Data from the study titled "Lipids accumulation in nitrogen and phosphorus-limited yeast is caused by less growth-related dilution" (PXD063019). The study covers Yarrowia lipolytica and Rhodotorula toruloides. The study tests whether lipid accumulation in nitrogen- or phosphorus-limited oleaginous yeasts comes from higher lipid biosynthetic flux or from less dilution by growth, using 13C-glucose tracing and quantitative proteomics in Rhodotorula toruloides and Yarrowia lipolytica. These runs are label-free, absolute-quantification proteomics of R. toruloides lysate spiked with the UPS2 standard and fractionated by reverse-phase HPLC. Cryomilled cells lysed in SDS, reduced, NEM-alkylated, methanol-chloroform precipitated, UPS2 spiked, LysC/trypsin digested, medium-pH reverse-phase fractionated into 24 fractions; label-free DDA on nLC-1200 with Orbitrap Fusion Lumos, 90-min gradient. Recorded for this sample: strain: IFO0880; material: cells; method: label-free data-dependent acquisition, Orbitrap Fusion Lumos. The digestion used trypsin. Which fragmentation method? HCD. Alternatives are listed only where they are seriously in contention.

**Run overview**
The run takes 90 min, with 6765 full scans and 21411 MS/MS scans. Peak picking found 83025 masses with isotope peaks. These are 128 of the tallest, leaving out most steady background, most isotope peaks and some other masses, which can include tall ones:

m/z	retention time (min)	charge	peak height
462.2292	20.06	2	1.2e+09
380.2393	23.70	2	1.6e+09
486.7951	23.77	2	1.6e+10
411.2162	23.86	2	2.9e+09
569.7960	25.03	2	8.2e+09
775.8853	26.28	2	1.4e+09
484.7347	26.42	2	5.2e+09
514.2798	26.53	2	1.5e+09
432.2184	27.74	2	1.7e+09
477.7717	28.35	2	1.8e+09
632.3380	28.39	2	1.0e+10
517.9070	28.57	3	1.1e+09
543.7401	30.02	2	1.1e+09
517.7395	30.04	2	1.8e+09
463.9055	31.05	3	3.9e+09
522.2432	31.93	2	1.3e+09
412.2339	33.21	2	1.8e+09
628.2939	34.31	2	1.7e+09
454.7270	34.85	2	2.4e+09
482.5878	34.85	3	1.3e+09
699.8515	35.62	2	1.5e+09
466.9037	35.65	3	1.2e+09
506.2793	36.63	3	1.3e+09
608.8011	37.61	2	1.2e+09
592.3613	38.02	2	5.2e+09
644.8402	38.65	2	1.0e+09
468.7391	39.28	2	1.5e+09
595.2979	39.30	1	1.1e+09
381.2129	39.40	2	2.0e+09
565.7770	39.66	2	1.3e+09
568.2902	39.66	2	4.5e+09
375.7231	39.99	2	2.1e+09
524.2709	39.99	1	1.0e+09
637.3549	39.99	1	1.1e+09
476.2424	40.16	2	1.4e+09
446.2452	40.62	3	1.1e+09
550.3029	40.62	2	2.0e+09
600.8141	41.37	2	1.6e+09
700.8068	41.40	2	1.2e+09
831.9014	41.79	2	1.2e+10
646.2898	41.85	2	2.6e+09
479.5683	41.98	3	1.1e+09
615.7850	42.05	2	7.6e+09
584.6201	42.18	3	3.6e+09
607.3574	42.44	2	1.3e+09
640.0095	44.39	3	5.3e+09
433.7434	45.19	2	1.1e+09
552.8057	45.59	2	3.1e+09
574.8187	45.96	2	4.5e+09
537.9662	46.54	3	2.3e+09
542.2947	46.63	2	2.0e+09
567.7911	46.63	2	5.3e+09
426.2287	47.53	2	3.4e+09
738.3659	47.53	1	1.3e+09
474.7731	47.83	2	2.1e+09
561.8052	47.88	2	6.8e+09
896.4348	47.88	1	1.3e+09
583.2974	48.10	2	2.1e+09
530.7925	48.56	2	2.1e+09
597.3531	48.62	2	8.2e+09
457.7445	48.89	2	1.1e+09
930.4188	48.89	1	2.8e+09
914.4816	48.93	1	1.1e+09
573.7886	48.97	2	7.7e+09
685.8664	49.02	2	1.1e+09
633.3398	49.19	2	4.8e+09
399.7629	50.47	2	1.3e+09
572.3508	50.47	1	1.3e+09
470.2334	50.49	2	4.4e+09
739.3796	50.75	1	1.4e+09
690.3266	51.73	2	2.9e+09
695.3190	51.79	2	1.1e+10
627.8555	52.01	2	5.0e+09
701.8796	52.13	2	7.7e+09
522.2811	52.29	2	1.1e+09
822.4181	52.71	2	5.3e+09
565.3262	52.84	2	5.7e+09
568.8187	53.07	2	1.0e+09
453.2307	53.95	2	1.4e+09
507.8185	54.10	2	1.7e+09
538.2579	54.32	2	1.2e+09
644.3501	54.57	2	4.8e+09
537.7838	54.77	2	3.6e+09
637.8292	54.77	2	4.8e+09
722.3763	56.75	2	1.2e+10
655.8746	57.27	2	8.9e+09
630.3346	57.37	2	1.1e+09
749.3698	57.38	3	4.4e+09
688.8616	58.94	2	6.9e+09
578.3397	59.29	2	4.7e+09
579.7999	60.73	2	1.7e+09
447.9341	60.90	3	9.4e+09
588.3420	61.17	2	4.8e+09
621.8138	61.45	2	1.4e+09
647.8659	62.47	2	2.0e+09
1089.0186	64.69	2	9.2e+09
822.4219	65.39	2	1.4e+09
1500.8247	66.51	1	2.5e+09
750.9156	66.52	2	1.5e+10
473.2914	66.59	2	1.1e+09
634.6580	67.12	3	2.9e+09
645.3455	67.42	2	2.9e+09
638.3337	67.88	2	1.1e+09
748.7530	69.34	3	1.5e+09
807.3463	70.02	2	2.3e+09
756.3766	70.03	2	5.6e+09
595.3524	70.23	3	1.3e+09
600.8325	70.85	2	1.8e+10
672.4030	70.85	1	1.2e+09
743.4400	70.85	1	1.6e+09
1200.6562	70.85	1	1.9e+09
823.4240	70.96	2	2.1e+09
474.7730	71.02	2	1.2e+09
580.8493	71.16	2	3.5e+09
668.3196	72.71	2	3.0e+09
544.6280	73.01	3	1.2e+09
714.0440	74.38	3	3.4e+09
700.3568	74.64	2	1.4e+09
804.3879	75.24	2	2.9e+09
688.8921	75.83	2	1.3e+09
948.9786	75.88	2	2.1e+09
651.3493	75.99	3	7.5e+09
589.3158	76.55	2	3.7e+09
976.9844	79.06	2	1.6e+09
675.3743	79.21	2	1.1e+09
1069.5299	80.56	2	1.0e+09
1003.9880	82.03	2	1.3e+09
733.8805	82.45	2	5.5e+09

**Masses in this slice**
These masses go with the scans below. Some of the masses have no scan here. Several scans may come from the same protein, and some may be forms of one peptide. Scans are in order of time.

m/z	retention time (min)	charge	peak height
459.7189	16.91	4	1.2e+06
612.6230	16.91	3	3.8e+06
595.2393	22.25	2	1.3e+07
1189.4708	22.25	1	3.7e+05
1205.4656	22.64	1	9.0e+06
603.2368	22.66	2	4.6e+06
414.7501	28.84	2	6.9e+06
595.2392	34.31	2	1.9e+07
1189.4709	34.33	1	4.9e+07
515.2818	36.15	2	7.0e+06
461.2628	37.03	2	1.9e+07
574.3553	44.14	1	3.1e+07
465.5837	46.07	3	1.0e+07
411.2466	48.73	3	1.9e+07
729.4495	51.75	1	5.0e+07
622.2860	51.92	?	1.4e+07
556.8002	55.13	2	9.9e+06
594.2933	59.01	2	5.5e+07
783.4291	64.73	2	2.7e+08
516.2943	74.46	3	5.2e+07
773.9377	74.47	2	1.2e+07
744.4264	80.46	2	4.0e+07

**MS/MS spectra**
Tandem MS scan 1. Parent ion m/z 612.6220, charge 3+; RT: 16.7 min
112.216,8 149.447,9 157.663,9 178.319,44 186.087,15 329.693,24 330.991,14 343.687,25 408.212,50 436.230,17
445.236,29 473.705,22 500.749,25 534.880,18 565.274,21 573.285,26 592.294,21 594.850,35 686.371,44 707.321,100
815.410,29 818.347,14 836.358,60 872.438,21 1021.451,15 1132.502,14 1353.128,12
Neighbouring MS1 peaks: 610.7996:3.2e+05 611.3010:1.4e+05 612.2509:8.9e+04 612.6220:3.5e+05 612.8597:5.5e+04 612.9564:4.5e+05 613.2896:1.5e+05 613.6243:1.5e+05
Ions assigned:
592.29 → y6
707.32 → y7 +D
836.36 → y8 +E
1021.45 → y10 +GQ
445.24 → b4
573.29 → b6 +GA
686.37 → b7 +L
343.69 → b7(2+)
815.41 → b8 +E
408.21 → b8(2+)
872.44 → b9 +G
500.75 → b10(2+) +Q
565.27 → b11(2+) +E
818.35 → y8-H2O
473.71 → y9-H2O(2+)
186.09 → internal GQ
Candidate peptides:
#1 LHHGGALEGQEDGADTTK (fairly confident)
Source protein: Ribosomal RNA-processing protein 7 C-terminal domain-containing protein (FGENESH: predicted gene_17.140, A0A0K3CVS7)

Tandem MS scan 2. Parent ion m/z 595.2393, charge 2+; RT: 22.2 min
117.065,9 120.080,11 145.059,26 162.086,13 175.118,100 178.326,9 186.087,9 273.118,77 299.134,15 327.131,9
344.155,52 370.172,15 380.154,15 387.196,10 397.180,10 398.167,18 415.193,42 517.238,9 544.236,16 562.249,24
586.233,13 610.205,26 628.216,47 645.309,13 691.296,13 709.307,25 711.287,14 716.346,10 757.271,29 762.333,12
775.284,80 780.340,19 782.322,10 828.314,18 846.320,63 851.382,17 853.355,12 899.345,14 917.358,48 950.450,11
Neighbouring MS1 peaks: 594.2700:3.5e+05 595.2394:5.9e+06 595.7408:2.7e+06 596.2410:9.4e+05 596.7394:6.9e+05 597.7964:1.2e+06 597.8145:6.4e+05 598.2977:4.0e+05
Ions assigned:
175.12 → y1 +R
628.22 → y5
775.28 → y6 +F
846.32 → y7 +A
917.36 → y8 +A
145.06 → b2 +SG
273.12 → b3 +Q
344.16 → b4 +A
415.19 → b5 +A
327.13 → b4-NH3
397.18 → b5-H2O
398.17 → b5-NH3
117.07 → a2
387.20 → a5
586.23 → precursor-H2O(2+)
186.09 → internal GQ
120.08 → immonium F
Candidate peptides:
#1 SGQAAFGNMC(triox)R (fairly confident)
Source protein: RHTO0S09e01420g1_1 (RHTO0S_09e01420g, A0A061B336)

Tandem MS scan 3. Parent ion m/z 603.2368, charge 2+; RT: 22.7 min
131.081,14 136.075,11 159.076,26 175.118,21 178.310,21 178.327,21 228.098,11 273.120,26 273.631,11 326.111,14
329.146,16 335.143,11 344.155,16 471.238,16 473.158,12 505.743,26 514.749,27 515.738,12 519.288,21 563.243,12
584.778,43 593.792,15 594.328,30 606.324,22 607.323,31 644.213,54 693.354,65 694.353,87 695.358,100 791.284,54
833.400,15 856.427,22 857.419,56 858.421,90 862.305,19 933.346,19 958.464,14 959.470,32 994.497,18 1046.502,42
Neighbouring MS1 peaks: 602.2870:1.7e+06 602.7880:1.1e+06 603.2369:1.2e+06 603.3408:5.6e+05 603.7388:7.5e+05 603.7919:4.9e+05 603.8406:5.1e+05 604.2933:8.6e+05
Relative to scan 2, this peptide measures about 16.00 Da heavier. Shared peaks include that scan's b3, b4 and y1. Shifted by that mass: that scan's y5 to 644.21, y6 to 791.28, y7 to 862.31, y8 to 933.35.
Ions assigned:
175.12 → y1 +R
326.11 → y2 +C(triox)
644.21 → y5 +GNM(ox)
791.28 → y6 +F
862.31 → y7 +A
933.35 → y8 +A
273.12 → b3 +SGQ
344.16 → b4 +A
Candidate peptides:
#1 SGQAAFGNM(ox)C(triox)R (fairly confident)
Source protein: RHTO0S09e01420g1_1 (RHTO0S_09e01420g, A0A061B336)

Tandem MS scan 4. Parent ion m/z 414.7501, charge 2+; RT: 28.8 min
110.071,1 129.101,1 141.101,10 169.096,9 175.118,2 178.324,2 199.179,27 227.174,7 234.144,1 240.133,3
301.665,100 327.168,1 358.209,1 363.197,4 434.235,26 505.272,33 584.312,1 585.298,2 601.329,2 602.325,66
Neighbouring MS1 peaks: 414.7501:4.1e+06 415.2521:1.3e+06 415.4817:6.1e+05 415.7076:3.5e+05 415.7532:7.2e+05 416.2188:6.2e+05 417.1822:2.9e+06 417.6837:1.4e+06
Ions assigned:
175.12 → y1 +R
363.20 → y3 +ST
434.24 → y4 +A
505.27 → y5 +A
602.33 → y6 +P
301.67 → y6(2+)
358.21 → y7(2+) +L
227.17 → b2 +LL
584.31 → y6-H2O
585.30 → y6-NH3
199.18 → a2
141.10 → internal PA-CO
169.10 → internal PA
240.13 → internal PAA
327.17 → internal PAAS
Candidate peptides:
#1 LLPAASTR (confident)
Source protein: Ribosomal RNA-processing protein 7 C-terminal domain-containing protein (FGENESH: predicted gene_17.140, A0A0K3CVS7)

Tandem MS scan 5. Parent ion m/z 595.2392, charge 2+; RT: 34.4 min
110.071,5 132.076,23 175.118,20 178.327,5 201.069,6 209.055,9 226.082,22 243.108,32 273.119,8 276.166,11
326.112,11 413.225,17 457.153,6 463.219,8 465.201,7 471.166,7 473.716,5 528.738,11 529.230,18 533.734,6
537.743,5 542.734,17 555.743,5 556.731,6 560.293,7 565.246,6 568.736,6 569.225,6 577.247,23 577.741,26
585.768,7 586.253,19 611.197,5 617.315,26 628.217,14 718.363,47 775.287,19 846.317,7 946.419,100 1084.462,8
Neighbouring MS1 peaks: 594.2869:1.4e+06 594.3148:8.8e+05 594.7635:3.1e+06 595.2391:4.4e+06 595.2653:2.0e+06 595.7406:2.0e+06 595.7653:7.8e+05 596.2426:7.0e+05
The same precursor as scan 2, but 12 min later. The peaks in common include that scan's b3, y1, y5, y6 and y7.
Ions assigned:
175.12 → y1 +R
326.11 → y2 +C(triox)
457.15 → y3 +M
628.22 → y5 +GN
775.29 → y6 +F
846.32 → y7 +A
273.12 → b3 +SGQ
611.20 → y5-NH3
Candidate peptides:
#1 SGQAAFGNMC(triox)R (fairly confident)
Source protein: RHTO0S09e01420g1_1 (RHTO0S_09e01420g, A0A061B336)

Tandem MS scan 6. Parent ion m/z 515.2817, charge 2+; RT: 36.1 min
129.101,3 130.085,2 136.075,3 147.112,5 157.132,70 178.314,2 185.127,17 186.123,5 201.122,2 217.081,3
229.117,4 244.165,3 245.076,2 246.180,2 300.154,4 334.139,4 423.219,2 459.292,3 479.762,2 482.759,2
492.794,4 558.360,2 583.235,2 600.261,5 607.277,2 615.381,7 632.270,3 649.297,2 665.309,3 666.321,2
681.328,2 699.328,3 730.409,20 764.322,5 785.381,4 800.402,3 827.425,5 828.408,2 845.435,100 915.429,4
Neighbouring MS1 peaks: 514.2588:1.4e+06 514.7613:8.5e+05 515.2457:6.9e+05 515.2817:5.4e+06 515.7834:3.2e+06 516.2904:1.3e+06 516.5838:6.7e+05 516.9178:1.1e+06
Ions assigned:
147.11 → y1 +K
246.18 → y2 +V
459.29 → y4 +NV
558.36 → y5 +V
615.38 → y6 +G
730.41 → y7 +D
845.44 → y8 +D
423.22 → y8(2+)
479.76 → y9(2+) +I
185.13 → b2 +AI
300.15 → b3 +D
129.10 → y1-H2O
130.09 → y1-NH3
827.43 → y8-H2O
828.41 → y8-NH3
157.13 → a2
201.12 → internal ID-CO
229.12 → internal ID
Candidate peptides:
#1 AIDDGVNVVK (confident)
Source protein: BY PROTMAP: gi|472587108|gb|EMS24607.1| T-complex protein 1 subunit theta [Rhodosporidium toruloides NP11] gi|647394706|emb|CDR35939.1| RHTO0S01e10594g1_1 [Rhodosporidium toruloides] (FGENESH: predicted gene_2.419, A0A0K3C6U1)

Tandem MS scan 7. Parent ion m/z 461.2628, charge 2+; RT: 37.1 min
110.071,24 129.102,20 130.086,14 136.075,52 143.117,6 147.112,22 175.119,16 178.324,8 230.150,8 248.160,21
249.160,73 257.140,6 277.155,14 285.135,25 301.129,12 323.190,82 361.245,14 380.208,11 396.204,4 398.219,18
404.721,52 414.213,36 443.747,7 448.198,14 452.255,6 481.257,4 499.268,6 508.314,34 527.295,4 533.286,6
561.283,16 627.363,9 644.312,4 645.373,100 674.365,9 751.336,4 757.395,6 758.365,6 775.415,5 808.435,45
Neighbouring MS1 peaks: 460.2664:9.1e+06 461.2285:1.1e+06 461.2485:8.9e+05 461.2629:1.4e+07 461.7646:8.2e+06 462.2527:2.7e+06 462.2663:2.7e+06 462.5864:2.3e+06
Ions assigned:
147.11 → y1 +K
248.16 → y2 +T
361.25 → y3 +I
508.31 → y4 +F
645.37 → y5 +H
323.19 → y5(2+)
808.44 → y6 +Y
404.72 → y6(2+)
277.16 → b2 +LY
414.21 → b3 +H
561.28 → b4 +F
674.37 → b5 +I
775.42 → b6 +T
129.10 → y1-H2O
130.09 → y1-NH3
230.15 → y2-H2O
627.36 → y5-H2O
396.20 → b3-H2O
249.16 → a2
533.29 → a4
452.26 → precursor-H2O(2+)
257.14 → internal HF-CO
285.14 → internal HF
301.13 → internal YH
398.22 → internal HFI
448.20 → internal YHF
499.27 → internal HFIT
110.07 → immonium H
136.08 → immonium Y
Candidate peptides:
#1 LYHFITK (confident)
Source protein: BY PROTMAP: gi|647398251|emb|CDR41975.1| RHTO0S06e08416g2_1 [Rhodosporidium toruloides] (FGENESH: predicted gene_3.517, A0A0K3CCC4)

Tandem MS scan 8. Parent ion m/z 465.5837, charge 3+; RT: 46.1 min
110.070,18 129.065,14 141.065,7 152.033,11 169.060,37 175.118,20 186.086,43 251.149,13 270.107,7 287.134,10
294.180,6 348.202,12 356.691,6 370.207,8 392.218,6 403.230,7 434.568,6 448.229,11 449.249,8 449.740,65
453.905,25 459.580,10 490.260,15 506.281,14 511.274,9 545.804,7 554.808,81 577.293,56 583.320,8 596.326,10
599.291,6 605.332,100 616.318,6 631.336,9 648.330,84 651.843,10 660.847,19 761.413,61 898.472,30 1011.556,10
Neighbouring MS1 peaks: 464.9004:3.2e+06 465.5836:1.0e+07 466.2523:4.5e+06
Ions assigned:
175.12 → y1 +R
403.23 → y3 +LD
490.26 → y4 +S
577.29 → y5 +S
648.33 → y6 +A
761.41 → y7 +L
898.47 → y8 +H
449.74 → y8(2+)
1011.56 → y9 +L
506.28 → y9(2+)
554.81 → y10(2+) +P
370.21 → y10(3+)
605.33 → y11(2+) +T
186.09 → b2 +GQ
287.13 → b3 +T
545.80 → y10-H2O(2+)
596.33 → y11-H2O(2+)
660.85 → y12-NH3(2+)
169.06 → b2-NH3
270.11 → b3-NH3
616.32 → b6-H2O
459.58 → precursor-H2O(3+)
251.15 → internal LH
348.20 → internal PLH
449.25 → internal TPLH
110.07 → immonium H
Candidate peptides:
#1 GQTPLHLASSLDR (confident)
Source protein: BY PROTMAP: gi|647398251|emb|CDR41975.1| RHTO0S06e08416g2_1 [Rhodosporidium toruloides] (FGENESH: predicted gene_3.517, A0A0K3CCC4)

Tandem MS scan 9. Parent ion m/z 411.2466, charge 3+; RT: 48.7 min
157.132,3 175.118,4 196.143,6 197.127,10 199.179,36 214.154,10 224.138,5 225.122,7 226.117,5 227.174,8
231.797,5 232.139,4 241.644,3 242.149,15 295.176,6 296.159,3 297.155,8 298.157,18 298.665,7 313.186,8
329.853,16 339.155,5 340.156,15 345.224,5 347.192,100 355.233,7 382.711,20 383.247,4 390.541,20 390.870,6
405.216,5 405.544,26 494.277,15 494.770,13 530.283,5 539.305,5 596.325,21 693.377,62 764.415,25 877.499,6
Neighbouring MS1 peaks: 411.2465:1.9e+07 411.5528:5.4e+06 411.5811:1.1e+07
Ions assigned:
175.12 → y1 +R
232.14 → y2 +G
345.22 → y3 +L
241.64 → y4(2+) +H
539.31 → y5 +G
596.33 → y6 +G
298.67 → y6(2+)
693.38 → y7 +P
347.19 → y7(2+)
764.42 → y8 +A
382.71 → y8(2+)
877.50 → y9 +L
227.17 → b2 +LL
355.23 → b3 +Q
494.77 → y10-NH3(2+)
199.18 → a2
214.15 → internal LQ-CO
226.12 → internal APG
242.15 → internal LQ
313.19 → internal QLA
Candidate peptides:
#1 LLQLAPGGHLGR (confident)
Source protein: RHTO0S09e01420g1_1 (RHTO0S_09e01420g, A0A061B336)

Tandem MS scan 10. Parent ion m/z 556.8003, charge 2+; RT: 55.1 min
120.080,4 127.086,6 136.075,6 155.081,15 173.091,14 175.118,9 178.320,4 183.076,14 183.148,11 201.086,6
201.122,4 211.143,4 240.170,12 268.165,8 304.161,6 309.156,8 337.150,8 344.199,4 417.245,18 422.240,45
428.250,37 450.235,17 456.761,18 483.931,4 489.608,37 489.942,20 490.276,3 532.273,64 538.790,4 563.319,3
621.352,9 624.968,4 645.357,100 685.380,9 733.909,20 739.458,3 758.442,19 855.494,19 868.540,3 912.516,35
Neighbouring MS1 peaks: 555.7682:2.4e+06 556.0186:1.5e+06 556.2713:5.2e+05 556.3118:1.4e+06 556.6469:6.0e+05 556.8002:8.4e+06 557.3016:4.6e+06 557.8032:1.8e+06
Ions assigned:
175.12 → y1 +R
304.16 → y2 +E
417.25 → y3 +I
532.27 → y4 +D
645.36 → y5 +L
758.44 → y6 +I
855.49 → y7 +P
428.25 → y7(2+)
912.52 → y8 +G
456.76 → y8(2+)
201.09 → b2 +EA
183.08 → b2-H2O
337.15 → b4-H2O
450.24 → b5-H2O
563.32 → b6-H2O
173.09 → a2
127.09 → internal GP-CO
155.08 → internal GP
183.15 → internal PI-CO
211.14 → internal PI
268.17 → internal GPI
Candidate peptides:
#1 EAGPILDIER (confident)
Source protein: AAA protein C-terminal winged helix domain-containing protein (FGENESH: predicted gene_2.458, A0A0K3C976)

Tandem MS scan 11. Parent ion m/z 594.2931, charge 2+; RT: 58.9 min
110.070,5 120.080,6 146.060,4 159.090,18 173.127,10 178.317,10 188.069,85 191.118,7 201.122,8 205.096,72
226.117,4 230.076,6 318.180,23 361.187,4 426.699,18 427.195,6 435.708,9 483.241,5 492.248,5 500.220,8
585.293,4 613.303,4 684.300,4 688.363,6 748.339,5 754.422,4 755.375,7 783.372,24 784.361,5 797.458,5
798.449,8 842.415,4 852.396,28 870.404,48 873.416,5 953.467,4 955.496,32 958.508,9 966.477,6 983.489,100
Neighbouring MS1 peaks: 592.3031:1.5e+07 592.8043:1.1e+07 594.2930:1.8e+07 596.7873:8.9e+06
Ions assigned:
205.10 → y1 +W
318.18 → y2 +L
688.36 → y6
958.51 → y8 +NR
230.08 → b2 +ND
500.22 → b4 +NR
684.30 → b6 +PS
783.37 → b7 +V
870.40 → b8 +S
435.71 → b8(2+)
983.49 → b9 +L
492.25 → b9(2+)
852.40 → b8-H2O
426.70 → b8-H2O(2+)
427.20 → b8-NH3(2+)
483.24 → b9-H2O(2+)
755.38 → a7
955.50 → a9
585.29 → precursor-H2O(2+)
173.13 → internal SL-CO
201.12 → internal SL
159.09 → immonium W
Candidate peptides:
#1 NDNRPSVSLW (confident)
Source protein: BY PROTMAP: gi|647398251|emb|CDR41975.1| RHTO0S06e08416g2_1 [Rhodosporidium toruloides] (FGENESH: predicted gene_3.517, A0A0K3CCC4)

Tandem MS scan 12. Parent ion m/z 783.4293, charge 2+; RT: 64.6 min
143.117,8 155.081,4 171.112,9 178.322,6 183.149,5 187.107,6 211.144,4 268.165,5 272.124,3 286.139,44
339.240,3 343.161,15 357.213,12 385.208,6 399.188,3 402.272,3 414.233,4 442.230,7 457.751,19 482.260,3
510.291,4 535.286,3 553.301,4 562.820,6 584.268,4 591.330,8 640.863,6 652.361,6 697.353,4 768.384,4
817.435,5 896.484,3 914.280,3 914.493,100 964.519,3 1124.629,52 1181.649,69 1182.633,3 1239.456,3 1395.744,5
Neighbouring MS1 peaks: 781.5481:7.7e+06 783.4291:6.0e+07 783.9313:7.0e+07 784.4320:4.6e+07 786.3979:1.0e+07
Ions assigned:
402.27 → y4
817.44 → y9
914.49 → y10 +P
457.75 → y10(2+)
1124.63 → y12 +PL
562.82 → y12(2+)
1181.65 → y13 +G
591.33 → y13(2+)
640.86 → y14(2+) +V
1395.74 → y15 +D
171.11 → b2 +AV
286.14 → b3 +D
385.21 → b4 +V
442.23 → b5 +G
652.36 → b7 +PL
964.52 → b11
896.48 → y10-H2O
143.12 → a2
357.21 → a4
414.23 → a5
155.08 → internal GP
183.15 → internal PL-CO
211.14 → internal PL
268.17 → internal GPL
272.12 → internal DVG
343.16 → internal AAEA
Candidate peptides:
#1 AVDVGPLPGSAAEALAK (confident)
Source protein: Ribosomal RNA-processing protein 7 C-terminal domain-containing protein (FGENESH: predicted gene_17.140, A0A0K3CVS7)

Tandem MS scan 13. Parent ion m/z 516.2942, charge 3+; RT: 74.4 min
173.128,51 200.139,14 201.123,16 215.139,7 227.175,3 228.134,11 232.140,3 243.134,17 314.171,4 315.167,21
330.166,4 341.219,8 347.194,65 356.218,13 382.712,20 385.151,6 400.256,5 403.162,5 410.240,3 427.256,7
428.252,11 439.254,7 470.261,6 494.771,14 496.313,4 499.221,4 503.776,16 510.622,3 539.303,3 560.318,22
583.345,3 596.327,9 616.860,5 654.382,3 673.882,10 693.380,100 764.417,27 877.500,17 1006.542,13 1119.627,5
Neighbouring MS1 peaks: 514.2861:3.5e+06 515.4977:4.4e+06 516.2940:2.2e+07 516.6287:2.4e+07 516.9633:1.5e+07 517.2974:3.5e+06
Compared with scan 9, this peptide measures about 315.14 Da heavier. The peaks in common include that scan's y2, y5, y6, y7, y7(2+), y8, y8(2+) and y9.
Ions assigned:
232.14 → y2 +GR
539.30 → y5 +GHL
596.33 → y6 +G
693.38 → y7 +P
347.19 → y7(2+)
764.42 → y8 +A
382.71 → y8(2+)
877.50 → y9 +L
439.25 → y9(2+)
1006.54 → y10 +Q(deam)
503.78 → y10(2+)
1119.63 → y11 +L
560.32 → y11(2+)
616.86 → y12(2+) +L
673.88 → y13(2+) +N
201.12 → b2 +SL
315.17 → b3 +N
428.25 → b4 +L
410.24 → b4-H2O
173.13 → a2
400.26 → a4
510.62 → precursor-NH3(3+)
200.14 → internal LN-CO
215.14 → internal LQ(deam)-CO
227.18 → internal LL
228.13 → internal LN
243.13 → internal LQ(deam)
314.17 → internal Q(deam)LA
341.22 → internal LNL
356.22 → internal LLQ(deam)
427.26 → internal LQ(deam)LA
470.26 → internal NLLQ(deam)
Candidate peptides:
#1 SLNLLQ(deam)LAPGGHLGR (confident)
Source protein: RHTO0S09e01420g1_1 (RHTO0S_09e01420g, A0A061B336)

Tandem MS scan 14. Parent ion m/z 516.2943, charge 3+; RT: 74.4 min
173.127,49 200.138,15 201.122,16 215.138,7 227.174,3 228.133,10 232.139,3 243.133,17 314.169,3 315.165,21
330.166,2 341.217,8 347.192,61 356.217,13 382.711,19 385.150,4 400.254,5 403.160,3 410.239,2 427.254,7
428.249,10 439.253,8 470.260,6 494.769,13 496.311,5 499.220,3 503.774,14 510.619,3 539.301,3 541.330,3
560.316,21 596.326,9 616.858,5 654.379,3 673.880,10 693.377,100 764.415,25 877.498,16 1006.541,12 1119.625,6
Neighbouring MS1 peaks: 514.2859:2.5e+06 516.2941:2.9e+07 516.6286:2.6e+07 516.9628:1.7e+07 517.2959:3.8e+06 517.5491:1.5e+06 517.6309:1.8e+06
Same precursor as scan 13 and at about the same time. Recurring here: that scan's y9, y9(2+), y10, y10(2+), y11, y11(2+), y12(2+) and y13(2+).
Ions assigned:
232.14 → y2 +GR
539.30 → y5 +GHL
596.33 → y6 +G
693.38 → y7 +P
347.19 → y7(2+)
764.42 → y8 +A
382.71 → y8(2+)
877.50 → y9 +L
439.25 → y9(2+)
1006.54 → y10 +Q(deam)
503.77 → y10(2+)
1119.63 → y11 +L
560.32 → y11(2+)
616.86 → y12(2+) +L
673.88 → y13(2+) +N
201.12 → b2 +SL
315.17 → b3 +N
428.25 → b4 +L
541.33 → b5 +L
410.24 → b4-H2O
173.13 → a2
400.25 → a4
510.62 → precursor-NH3(3+)
200.14 → internal LN-CO
215.14 → internal LQ(deam)-CO
227.17 → internal LL
228.13 → internal LN
243.13 → internal LQ(deam)
314.17 → internal Q(deam)LA
341.22 → internal LNL
356.22 → internal LLQ(deam)
427.25 → internal LQ(deam)LA
470.26 → internal NLLQ(deam)
Candidate peptides:
#1 SLNLLQ(deam)LAPGGHLGR (confident)
Source protein: RHTO0S09e01420g1_1 (RHTO0S_09e01420g, A0A061B336)

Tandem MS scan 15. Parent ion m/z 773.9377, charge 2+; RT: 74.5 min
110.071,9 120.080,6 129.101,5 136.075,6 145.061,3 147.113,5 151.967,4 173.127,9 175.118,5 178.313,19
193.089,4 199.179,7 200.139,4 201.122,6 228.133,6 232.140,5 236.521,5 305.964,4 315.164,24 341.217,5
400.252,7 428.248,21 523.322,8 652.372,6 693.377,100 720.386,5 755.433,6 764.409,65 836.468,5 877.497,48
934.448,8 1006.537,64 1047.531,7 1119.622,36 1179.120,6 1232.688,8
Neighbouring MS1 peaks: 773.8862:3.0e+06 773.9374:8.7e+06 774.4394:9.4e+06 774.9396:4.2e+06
The same neutral mass as scan 13, at another charge and at about the same time. Shared peaks include scan 13's b3, b4, y2, y7, y8, y9, y10 and y11.
Ions assigned:
175.12 → y1 +R
232.14 → y2 +G
693.38 → y7
764.41 → y8 +A
877.50 → y9 +L
1006.54 → y10 +Q(deam)
1119.62 → y11 +L
201.12 → b2 +SL
315.16 → b3 +N
428.25 → b4 +L
523.32 → b5-H2O
173.13 → a2
400.25 → a4
200.14 → internal LN-CO
228.13 → internal LN
341.22 → internal LNL
110.07 → immonium H
Candidate peptides:
#1 SLNLLQ(deam)LAPGGHLGR (confident)
Source protein: RHTO0S09e01420g1_1 (RHTO0S_09e01420g, A0A061B336)

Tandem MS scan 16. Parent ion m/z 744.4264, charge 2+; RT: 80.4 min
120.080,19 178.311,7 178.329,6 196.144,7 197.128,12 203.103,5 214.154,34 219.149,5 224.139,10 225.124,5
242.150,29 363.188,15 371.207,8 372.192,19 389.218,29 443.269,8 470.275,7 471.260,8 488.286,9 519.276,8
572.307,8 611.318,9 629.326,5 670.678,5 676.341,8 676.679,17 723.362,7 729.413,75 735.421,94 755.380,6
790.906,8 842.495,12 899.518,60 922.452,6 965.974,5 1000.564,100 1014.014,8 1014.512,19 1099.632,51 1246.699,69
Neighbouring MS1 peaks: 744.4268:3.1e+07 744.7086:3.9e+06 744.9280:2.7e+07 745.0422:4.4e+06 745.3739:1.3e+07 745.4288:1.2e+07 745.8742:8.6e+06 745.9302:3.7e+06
Ions assigned:
363.19 → y3 +SEK
519.28 → y5 +GV
729.41 → y7 +PL
842.50 → y8 +L
899.52 → y9 +G
1000.56 → y10 +T
1099.63 → y11 +V
1246.70 → y12 +F
242.15 → b2 +QL
389.22 → b3 +F
488.29 → b4 +V
224.14 → b2-H2O
225.12 → b2-NH3
371.21 → b3-H2O
372.19 → b3-NH3
470.28 → b4-H2O
471.26 → b4-NH3
572.31 → b5-NH3
629.33 → b6-NH3
214.15 → a2
735.42 → precursor-H2O(2+)
120.08 → immonium F
Candidate peptides:
#1 QLFVTGLPLGVSEK (confident)
Source protein: Ribosomal RNA-processing protein 7 C-terminal domain-containing protein (FGENESH: predicted gene_17.140, A0A0K3CVS7)

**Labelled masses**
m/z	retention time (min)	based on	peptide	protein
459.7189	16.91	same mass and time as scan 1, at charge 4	LHHGGALEGQEDGADTTK	Ribosomal RNA-processing protein 7 C-terminal domain-containing protein (A0A0K3CVS7)
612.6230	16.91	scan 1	LHHGGALEGQEDGADTTK	Ribosomal RNA-processing protein 7 C-terminal domain-containing protein (A0A0K3CVS7)
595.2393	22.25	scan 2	SGQAAFGNMC(triox)R	RHTO0S09e01420g1_1 (A0A061B336)
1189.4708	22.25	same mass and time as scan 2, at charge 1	SGQAAFGNMC(triox)R	RHTO0S09e01420g1_1 (A0A061B336)
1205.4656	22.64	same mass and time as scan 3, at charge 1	SGQAAFGNM(ox)C(triox)R	RHTO0S09e01420g1_1 (A0A061B336)
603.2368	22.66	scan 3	SGQAAFGNM(ox)C(triox)R	RHTO0S09e01420g1_1 (A0A061B336)
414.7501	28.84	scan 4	LLPAASTR	Ribosomal RNA-processing protein 7 C-terminal domain-containing protein (A0A0K3CVS7)
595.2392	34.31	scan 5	SGQAAFGNMC(triox)R	RHTO0S09e01420g1_1 (A0A061B336)
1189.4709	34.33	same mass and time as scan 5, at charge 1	SGQAAFGNMC(triox)R	RHTO0S09e01420g1_1 (A0A061B336)
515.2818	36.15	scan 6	AIDDGVNVVK	BY PROTMAP: gi|472587108|gb|EMS24607.1| T-complex protein 1 subunit theta [Rhodosporidium toruloides NP11] gi|647394706|emb|CDR35939.1| RHTO0S01e10594g1_1 [Rhodosporidium toruloides] (A0A0K3C6U1)
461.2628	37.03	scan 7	LYHFITK	BY PROTMAP: gi|647398251|emb|CDR41975.1| RHTO0S06e08416g2_1 [Rhodosporidium toruloides] (A0A0K3CCC4)
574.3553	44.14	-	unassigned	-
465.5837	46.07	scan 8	GQTPLHLASSLDR	BY PROTMAP: gi|647398251|emb|CDR41975.1| RHTO0S06e08416g2_1 [Rhodosporidium toruloides] (A0A0K3CCC4)
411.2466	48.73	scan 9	LLQLAPGGHLGR	RHTO0S09e01420g1_1 (A0A061B336)
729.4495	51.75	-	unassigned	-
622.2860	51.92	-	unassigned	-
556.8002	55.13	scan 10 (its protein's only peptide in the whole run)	EAGPILDIER	AAA protein C-terminal winged helix domain-containing protein (A0A0K3C976) (rests on one peptide)
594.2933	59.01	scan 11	NDNRPSVSLW	BY PROTMAP: gi|647398251|emb|CDR41975.1| RHTO0S06e08416g2_1 [Rhodosporidium toruloides] (A0A0K3CCC4)
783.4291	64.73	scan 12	AVDVGPLPGSAAEALAK	Ribosomal RNA-processing protein 7 C-terminal domain-containing protein (A0A0K3CVS7)
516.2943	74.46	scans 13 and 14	SLNLLQ(deam)LAPGGHLGR	RHTO0S09e01420g1_1 (A0A061B336)
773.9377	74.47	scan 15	SLNLLQ(deam)LAPGGHLGR	RHTO0S09e01420g1_1 (A0A061B336)
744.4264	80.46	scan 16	QLFVTGLPLGVSEK	Ribosomal RNA-processing protein 7 C-terminal domain-containing protein (A0A0K3CVS7)

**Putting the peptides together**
- Scans 1, 4, 12 and 16: 4 peptides of Ribosomal RNA-processing protein 7 C-terminal domain-containing protein (FGENESH: predicted gene_17.140, A0A0K3CVS7). These scans cover residues 36-67, 88-95 and 235-251 of its 386 residues.
- Scans 2, 3, 5, 9, 13, 14 and 15: 3 peptides of RHTO0S09e01420g1_1 (RHTO0S_09e01420g, A0A061B336). These scans cover residues 85-95 and 232-246 of its 373 residues.
- Scans 7, 8 and 11: 3 peptides of BY PROTMAP: gi|647398251|emb|CDR41975.1| RHTO0S06e08416g2_1 [Rhodosporidium toruloides] (FGENESH: predicted gene_3.517, A0A0K3CCC4). These scans cover residues 134-146, 259-265 and 810-819 of its 1237 residues.